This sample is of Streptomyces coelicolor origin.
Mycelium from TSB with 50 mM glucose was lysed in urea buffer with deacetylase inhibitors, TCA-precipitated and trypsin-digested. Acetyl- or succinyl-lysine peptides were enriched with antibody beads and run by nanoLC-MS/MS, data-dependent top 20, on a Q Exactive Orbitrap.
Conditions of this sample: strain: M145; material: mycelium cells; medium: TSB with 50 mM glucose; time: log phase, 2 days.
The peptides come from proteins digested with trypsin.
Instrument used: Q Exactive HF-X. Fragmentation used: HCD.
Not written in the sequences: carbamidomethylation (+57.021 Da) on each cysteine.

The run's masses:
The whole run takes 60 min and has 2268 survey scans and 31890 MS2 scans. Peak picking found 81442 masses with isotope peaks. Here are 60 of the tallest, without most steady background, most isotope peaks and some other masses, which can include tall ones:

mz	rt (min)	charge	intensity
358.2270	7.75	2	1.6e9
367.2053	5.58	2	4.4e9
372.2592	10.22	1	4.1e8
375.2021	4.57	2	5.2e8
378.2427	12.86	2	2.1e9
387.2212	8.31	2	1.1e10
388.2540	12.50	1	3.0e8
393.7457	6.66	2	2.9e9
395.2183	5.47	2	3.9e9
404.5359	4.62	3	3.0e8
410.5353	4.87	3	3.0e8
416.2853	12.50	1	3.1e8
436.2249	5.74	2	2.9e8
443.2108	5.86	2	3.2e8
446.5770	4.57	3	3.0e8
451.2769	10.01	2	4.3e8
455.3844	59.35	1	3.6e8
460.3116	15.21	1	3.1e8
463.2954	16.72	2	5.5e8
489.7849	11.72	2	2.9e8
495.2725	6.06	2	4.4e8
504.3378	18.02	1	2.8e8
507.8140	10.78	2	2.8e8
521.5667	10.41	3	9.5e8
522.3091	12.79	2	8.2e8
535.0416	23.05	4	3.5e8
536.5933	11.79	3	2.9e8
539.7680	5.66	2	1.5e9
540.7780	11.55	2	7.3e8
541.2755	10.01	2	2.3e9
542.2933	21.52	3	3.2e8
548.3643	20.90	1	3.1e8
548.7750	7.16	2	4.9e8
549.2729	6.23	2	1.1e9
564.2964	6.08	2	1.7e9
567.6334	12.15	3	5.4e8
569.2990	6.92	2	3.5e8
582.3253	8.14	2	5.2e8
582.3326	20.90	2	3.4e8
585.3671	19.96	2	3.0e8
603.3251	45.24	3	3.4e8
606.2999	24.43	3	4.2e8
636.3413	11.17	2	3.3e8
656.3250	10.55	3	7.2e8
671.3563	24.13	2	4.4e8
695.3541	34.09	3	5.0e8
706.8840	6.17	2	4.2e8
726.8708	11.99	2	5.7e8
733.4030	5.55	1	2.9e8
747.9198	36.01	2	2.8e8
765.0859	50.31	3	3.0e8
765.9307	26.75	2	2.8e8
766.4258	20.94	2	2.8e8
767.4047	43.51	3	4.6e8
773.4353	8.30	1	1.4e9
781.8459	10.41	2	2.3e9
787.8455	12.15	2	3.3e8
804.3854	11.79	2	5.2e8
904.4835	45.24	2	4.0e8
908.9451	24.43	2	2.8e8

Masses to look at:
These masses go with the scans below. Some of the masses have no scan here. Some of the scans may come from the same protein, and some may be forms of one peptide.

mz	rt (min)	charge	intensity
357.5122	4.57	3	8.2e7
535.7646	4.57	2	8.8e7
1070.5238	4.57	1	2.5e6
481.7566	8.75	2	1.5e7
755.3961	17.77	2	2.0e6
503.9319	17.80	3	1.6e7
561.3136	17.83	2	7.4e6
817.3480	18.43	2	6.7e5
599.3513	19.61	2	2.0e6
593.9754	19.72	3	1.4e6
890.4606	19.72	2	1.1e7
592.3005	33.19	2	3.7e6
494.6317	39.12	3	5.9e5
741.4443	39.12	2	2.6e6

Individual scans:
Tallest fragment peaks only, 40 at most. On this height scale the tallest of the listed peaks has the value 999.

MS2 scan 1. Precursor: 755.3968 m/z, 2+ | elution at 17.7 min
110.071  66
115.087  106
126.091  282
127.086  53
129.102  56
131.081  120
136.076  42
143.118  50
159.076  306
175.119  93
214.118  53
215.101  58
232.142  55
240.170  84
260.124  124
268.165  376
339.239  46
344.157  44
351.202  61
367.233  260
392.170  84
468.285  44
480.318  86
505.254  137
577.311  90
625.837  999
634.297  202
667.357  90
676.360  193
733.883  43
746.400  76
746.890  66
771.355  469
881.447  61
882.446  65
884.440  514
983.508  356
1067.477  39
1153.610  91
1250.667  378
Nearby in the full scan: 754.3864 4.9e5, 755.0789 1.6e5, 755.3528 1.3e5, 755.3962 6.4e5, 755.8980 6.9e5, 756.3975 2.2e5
Fragment assignments: y10^2 = 625.837, y7 = 884.440, y6 = 771.355, y10 = 1250.667, internal PK[Acetyl] = 268.165, y8 = 983.508, b2 = 159.076, Imm-K(ac)-17 = 126.091, internal PK[Acetyl]V = 367.233, y5 = 634.297, y11^2 = 676.360, y4 = 505.254, b3 = 260.124, a2 = 131.081, y1 = 175.119, y9 = 1153.610, y11-18^2 = 667.357, y9^2 = 577.311, internal PK[Acetyl]VL = 480.318, internal PK[Acetyl]-28 = 240.170, y3 = 392.170, Imm-H = 110.071, y2 = 232.142, Imm-K(ac) = 143.118
Proposed sequence: SATPK[Acetyl]VLHELCGR (99%)
Protein: Bifunctional protein GlmU (glmU, Q8CJX6)

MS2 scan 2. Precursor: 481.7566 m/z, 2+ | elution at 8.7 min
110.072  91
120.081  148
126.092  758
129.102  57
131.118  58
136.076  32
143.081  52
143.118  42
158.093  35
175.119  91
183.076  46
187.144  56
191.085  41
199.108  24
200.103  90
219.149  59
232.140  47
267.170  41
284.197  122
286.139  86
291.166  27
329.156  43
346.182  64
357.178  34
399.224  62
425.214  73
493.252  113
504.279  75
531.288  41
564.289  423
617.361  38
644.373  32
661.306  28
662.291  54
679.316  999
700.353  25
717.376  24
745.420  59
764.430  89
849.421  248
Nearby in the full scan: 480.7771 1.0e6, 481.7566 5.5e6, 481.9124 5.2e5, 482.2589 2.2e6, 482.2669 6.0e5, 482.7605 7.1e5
Fragment assignments: y6 = 679.316, Imm-K(ac)-17 = 126.092, y5 = 564.289, y7 = 849.421, Imm-F = 120.081, b2 = 284.197, y4 = 493.252, y1 = 175.119, internal K[Acetyl]D = 286.139, y7^2 = 425.214, y3 = 346.182, b3 = 399.224, y6-17 = 662.291, y2 = 232.140, y3-17 = 329.156, Imm-K(ac) = 143.118, b2-17 = 267.170, y1-17 = 158.093, internal K[Acetyl]DA = 357.178, y6-18 = 661.306
Proposed sequence: LK[Acetyl]DAFNGR (99%)
Protein: Chaperone protein DnaJ 2 (dnaJ2, Q9RDD7)

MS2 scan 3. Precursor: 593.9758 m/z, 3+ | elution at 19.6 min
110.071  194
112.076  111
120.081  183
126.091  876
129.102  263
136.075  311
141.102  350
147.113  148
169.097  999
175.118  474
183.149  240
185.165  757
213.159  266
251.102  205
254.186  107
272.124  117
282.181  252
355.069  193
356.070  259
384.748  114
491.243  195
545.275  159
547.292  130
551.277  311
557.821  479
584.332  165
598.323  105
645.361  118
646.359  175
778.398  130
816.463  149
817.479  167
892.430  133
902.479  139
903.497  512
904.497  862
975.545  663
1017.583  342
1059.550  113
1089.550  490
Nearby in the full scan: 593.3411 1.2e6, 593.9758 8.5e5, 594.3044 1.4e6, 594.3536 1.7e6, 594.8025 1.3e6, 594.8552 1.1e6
Fragment assignments: Imm-K(ac)-17 = 126.091, b10 = 1089.550, y1-18 = 129.102, y5 = 491.243, Imm-F = 120.081, b10^2 = 545.275, y1 = 147.113, y9 = 892.430, y8 = 778.398
Proposed sequence: IGTFVEAK[Acetyl]NSSIGEGTK (90%)
Protein: Bifunctional protein GlmU (glmU, Q8CJX6)

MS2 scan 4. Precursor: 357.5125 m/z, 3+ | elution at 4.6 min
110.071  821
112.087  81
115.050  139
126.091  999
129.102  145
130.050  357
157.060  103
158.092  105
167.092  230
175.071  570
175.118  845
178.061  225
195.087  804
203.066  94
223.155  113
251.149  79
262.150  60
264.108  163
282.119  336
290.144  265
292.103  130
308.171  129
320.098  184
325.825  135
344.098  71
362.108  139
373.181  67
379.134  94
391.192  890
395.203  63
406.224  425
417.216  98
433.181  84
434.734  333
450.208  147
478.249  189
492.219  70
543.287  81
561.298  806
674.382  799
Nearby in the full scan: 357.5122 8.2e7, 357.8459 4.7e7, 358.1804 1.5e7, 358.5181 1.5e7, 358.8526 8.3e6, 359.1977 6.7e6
Fragment assignments: Imm-K(ac)-17 = 126.091, y3 = 391.192, y1 = 175.118, Imm-H = 110.071, y4 = 561.298, internal GH = 195.087, y5 = 674.382, a2 = 175.071, y6^2 = 406.224, internal SGH = 282.119, y7^2 = 434.734, y2 = 290.144, internal GH-28 = 167.092, y8^2 = 478.249, internal SGH-18 = 264.108, internal GHI = 308.171, internal HI-28 = 223.155, y1-17 = 158.092, b2 = 203.066, b4-18 = 379.134, y4-18 = 543.287, Imm-R-17 = 112.087, internal HI = 251.149, b5-18 = 492.219, y3-18 = 373.181, internal SGHI = 395.203
Proposed sequence: DSGHIK[Acetyl]TDR (99%)
Protein: Oxidoreductase (SCO4919, Q9EWF0)

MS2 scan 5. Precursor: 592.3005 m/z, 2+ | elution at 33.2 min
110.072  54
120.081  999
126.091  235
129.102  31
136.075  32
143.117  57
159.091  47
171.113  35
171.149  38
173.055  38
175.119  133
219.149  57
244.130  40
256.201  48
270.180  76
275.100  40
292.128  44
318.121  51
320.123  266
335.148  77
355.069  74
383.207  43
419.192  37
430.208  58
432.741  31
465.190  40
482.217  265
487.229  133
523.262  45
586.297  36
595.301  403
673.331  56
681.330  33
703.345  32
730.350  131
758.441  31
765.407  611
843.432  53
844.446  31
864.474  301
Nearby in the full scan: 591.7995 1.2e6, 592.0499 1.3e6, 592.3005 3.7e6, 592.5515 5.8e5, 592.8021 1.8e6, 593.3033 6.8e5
Fragment assignments: Imm-F = 120.081, y5 = 765.407, y4 = 595.301, y6 = 864.474, b3 = 320.123, y3 = 482.217, Imm-K(ac)-17 = 126.091, y1 = 175.119, y2 = 335.148, internal VK[Acetyl] = 270.180, Imm-K(ac) = 143.117, y2-17 = 318.121, a3 = 292.128, y5^2 = 383.207, y3-17 = 465.190, b2 = 173.055, b4 = 419.192, y6^2 = 432.741
Proposed sequence: DGFVK[Acetyl]IFCR (99%)
Protein: Oxidoreductase (SCO4919, Q9EWF0)

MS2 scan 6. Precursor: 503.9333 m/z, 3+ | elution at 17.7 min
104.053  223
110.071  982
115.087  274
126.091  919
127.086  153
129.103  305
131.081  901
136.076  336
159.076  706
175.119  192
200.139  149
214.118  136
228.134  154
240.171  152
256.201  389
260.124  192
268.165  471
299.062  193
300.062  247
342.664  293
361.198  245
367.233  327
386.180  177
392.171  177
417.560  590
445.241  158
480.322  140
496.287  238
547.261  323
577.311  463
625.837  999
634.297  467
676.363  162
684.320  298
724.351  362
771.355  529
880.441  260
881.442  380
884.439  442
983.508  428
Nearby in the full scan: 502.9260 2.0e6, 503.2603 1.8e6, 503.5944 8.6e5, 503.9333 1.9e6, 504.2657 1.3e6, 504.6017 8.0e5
Same neutral mass as scan 1, at another charge and at about the same time. Recurring here: scan 1's y3, y5, y6, y7, y8, y9^2, y10^2 and y11^2.
Fragment assignments: y10^2 = 625.837, Imm-H = 110.071, Imm-K(ac)-17 = 126.091, a2 = 131.081, b2 = 159.076, y10^3 = 417.560, y6 = 771.355, internal PK[Acetyl] = 268.165, y5 = 634.297, y9^2 = 577.311, y7 = 884.439, y8 = 983.508, internal PK[Acetyl]V = 367.233, b3 = 260.124, y1 = 175.119, y3 = 392.171, y6^2 = 386.180, y11^2 = 676.363, internal PK[Acetyl]-28 = 240.171
Proposed sequence: SATPK[Acetyl]VLHELCGR (99%)
Protein: Bifunctional protein GlmU (glmU, Q8CJX6)

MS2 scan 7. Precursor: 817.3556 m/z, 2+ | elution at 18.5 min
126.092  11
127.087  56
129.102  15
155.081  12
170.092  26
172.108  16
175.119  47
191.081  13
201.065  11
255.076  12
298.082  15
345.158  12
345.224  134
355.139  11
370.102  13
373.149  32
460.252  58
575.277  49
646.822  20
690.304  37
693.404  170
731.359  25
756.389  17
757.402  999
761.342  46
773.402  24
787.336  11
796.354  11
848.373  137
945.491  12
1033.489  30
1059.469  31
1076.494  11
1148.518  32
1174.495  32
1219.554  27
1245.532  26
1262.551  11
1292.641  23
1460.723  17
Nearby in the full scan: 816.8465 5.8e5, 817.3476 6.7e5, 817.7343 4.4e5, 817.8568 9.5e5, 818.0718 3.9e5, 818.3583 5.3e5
Fragment assignments: -
Proposed sequence: unknown

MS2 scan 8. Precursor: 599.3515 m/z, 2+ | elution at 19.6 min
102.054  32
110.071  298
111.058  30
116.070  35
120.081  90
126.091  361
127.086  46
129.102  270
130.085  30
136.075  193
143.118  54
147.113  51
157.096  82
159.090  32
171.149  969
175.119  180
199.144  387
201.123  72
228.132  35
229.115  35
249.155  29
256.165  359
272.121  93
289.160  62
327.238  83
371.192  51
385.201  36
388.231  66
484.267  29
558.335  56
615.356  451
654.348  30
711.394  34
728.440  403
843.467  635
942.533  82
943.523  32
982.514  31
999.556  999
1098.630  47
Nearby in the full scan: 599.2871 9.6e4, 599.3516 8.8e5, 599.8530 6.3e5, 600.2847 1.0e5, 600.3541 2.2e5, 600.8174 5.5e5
Fragment assignments: y9 = 999.556, a2 = 171.149, y7 = 843.467, y5 = 615.356, y6 = 728.440, b2 = 199.144, Imm-K(ac)-17 = 126.091, b3 = 256.165, internal VG-28 = 129.102, y1 = 175.119, internal GVD = 272.121, y8 = 942.533, internal VG = 157.096, y3 = 388.231, y2 = 289.160, y4 = 558.335, Imm-K(ac) = 143.118, internal VGVD = 371.192, y10 = 1098.630, internal GK[Acetyl] = 228.132
Proposed sequence: VVGVDLGK[Acetyl]VNR (99%)
Protein: Oxidoreductase (SCO4919, Q9EWF0)

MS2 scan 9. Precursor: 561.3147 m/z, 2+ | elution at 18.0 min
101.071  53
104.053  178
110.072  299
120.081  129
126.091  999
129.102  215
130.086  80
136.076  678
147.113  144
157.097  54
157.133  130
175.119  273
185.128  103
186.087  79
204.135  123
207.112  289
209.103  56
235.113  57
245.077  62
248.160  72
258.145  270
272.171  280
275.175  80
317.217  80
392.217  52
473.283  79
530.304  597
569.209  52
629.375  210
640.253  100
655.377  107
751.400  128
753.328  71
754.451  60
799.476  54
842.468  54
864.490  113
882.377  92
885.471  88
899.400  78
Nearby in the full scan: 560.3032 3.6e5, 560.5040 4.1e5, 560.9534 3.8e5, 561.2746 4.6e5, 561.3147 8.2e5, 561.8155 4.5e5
Fragment assignments: Imm-K(ac)-17 = 126.091, b2 = 258.145, y1-18 = 129.102, y1 = 147.113, Imm-F = 120.081, y7 = 751.400, y8 = 864.490, y1-17 = 130.086
Proposed sequence: SK[Acetyl]IGTFVEAK (65%); else other (35%)
Protein: Bifunctional protein GlmU (glmU, Q8CJX6), if the peptide is right

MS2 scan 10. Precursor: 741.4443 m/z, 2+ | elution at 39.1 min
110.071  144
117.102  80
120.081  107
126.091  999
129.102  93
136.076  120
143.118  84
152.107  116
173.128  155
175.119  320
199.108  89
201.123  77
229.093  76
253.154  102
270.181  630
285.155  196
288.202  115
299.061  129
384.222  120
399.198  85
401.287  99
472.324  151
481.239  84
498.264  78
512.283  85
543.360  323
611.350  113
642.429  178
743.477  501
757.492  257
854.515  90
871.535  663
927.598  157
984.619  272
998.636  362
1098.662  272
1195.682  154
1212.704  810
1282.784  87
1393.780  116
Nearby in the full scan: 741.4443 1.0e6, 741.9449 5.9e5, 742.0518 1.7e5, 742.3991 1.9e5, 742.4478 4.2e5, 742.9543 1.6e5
Fragment assignments: Imm-K(ac)-17 = 126.091, y11 = 1212.704, y8 = 871.535, b2 = 270.181, y7 = 743.477, y5 = 543.360, y1 = 175.119, y10 = 1098.662, y9 = 984.619, internal K[Acetyl]N = 285.155, y6 = 642.429, internal TV-28 = 173.128, y11-17 = 1195.682, y4 = 472.324, b3 = 384.222, y2 = 288.202, b5 = 611.350, b2-17 = 253.154, y3 = 401.287, y8-17 = 854.515, internal K[Acetyl]NNL = 512.283, internal K[Acetyl]NN = 399.198, b4-17 = 481.239, Imm-K(ac) = 143.118, b4 = 498.264, internal TV = 201.123, internal NN = 229.093
Proposed sequence: VK[Acetyl]NNLQTVAALLR (99%)
Protein: histidine kinase (SCO5239, Q8CJS0)

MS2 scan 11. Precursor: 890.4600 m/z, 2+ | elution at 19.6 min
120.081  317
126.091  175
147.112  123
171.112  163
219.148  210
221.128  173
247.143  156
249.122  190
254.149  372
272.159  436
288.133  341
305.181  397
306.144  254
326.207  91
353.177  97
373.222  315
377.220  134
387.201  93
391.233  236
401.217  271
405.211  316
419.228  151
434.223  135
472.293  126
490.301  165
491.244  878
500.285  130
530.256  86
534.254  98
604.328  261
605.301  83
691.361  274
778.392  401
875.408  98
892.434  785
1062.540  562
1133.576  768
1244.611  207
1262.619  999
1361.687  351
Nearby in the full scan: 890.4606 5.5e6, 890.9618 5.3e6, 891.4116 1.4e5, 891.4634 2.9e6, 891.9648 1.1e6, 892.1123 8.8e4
The same neutral mass as scan 3, at another charge and at about the same time. Shared peaks include scan 3's y1, y5, y8 and y9.
Fragment assignments: y12 = 1262.619, y5 = 491.244, y9 = 892.434, y11 = 1133.576, y10 = 1062.540, b3 = 272.159, y8 = 778.392, y3 = 305.181, b3-18 = 254.149, y13 = 1361.687, internal GTF-18 = 288.133, Imm-F = 120.081, internal GTFV = 405.211, y7 = 691.361, b4-18 = 401.217, y6 = 604.328, internal GTF = 306.144, a4 = 391.233, internal FV-28 = 219.148, y12-18 = 1244.611, internal TF = 249.122, Imm-K(ac)-17 = 126.091, internal TF-28 = 221.128, b2 = 171.112, internal FV = 247.143, b4 = 419.228, y4 = 434.223, b5-18 = 500.285, y1 = 147.112, y9-17 = 875.408
Proposed sequence: IGTFVEAK[Acetyl]NSSIGEGTK (99%)
Protein: Bifunctional protein GlmU (glmU, Q8CJX6)

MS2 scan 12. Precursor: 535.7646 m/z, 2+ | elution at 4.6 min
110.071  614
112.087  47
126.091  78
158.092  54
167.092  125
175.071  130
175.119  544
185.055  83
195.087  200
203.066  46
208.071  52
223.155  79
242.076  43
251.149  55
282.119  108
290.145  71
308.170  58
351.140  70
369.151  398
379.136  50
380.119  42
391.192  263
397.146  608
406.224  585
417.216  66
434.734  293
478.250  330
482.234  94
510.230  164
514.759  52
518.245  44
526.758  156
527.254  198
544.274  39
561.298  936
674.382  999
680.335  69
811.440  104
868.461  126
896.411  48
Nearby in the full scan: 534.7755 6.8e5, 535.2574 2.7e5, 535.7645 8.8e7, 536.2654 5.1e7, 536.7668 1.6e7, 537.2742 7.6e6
The same neutral mass as scan 4, in a different charge state and at about the same time. Shared peaks include that scan's y1, y2, y3, y4, y5, y6^2, y7^2 and y8^2.
Fragment assignments: y5 = 674.382, y4 = 561.298, Imm-H = 110.071, b4 = 397.146, y6^2 = 406.224, y1 = 175.119, a4 = 369.151, y8^2 = 478.250, y7^2 = 434.734, y3 = 391.192, internal GH = 195.087, prec-17^2 = 527.254, b5 = 510.230, prec-18^2 = 526.758, a2 = 175.071, y7 = 868.461, internal GH-28 = 167.092, internal SGH = 282.119, y6 = 811.440, a5 = 482.234, b2-18 = 185.055, internal HI-28 = 223.155, Imm-K(ac)-17 = 126.091, y2 = 290.145, b6 = 680.335, internal GHI = 308.170, internal HI = 251.149, y1-17 = 158.092, b4-18 = 379.136, b8 = 896.411, Imm-R-17 = 112.087, b2 = 203.066, b3-18 = 242.076, y4-17 = 544.274
Proposed sequence: DSGHIK[Acetyl]TDR (99%)
Protein: Oxidoreductase (SCO4919, Q9EWF0)

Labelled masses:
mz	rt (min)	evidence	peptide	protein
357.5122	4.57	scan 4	DSGHIK[Acetyl]TDR	Oxidoreductase (Q9EWF0)
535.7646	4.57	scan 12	DSGHIK[Acetyl]TDR	Oxidoreductase (Q9EWF0)
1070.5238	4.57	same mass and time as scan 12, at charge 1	DSGHIK[Acetyl]TDR	Oxidoreductase (Q9EWF0)
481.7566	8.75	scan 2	LK[Acetyl]DAFNGR	dnaJ2
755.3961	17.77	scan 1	SATPK[Acetyl]VLHELCGR	glmU
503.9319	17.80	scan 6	SATPK[Acetyl]VLHELCGR	glmU
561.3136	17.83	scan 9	SK[Acetyl]IGTFVEAK (uncertain)	glmU, if the peptide is right
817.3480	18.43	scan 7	no label	-
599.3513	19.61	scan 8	VVGVDLGK[Acetyl]VNR	Oxidoreductase (Q9EWF0)
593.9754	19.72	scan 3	IGTFVEAK[Acetyl]NSSIGEGTK	glmU
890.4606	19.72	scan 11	IGTFVEAK[Acetyl]NSSIGEGTK	glmU
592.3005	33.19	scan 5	DGFVK[Acetyl]IFCR	Oxidoreductase (Q9EWF0)
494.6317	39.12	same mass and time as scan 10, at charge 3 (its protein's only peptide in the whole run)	VK[Acetyl]NNLQTVAALLR	histidine kinase (Q8CJS0) (rests on one peptide)
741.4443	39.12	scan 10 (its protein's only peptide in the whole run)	VK[Acetyl]NNLQTVAALLR	histidine kinase (Q8CJS0) (rests on one peptide)

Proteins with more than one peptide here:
- Scans 1, 3, 6 and 11: 2 peptides of Bifunctional protein GlmU (glmU, Q8CJX6). These scans cover residues 22-34 and 352-368 of its 482 residues. Scan 9 may belong here too.
- Scans 4, 5, 8 and 12: 3 peptides of Oxidoreductase (SCO4919, Q9EWF0). These scans cover residues 80-90, 297-305 and 401-409 of its 475 residues.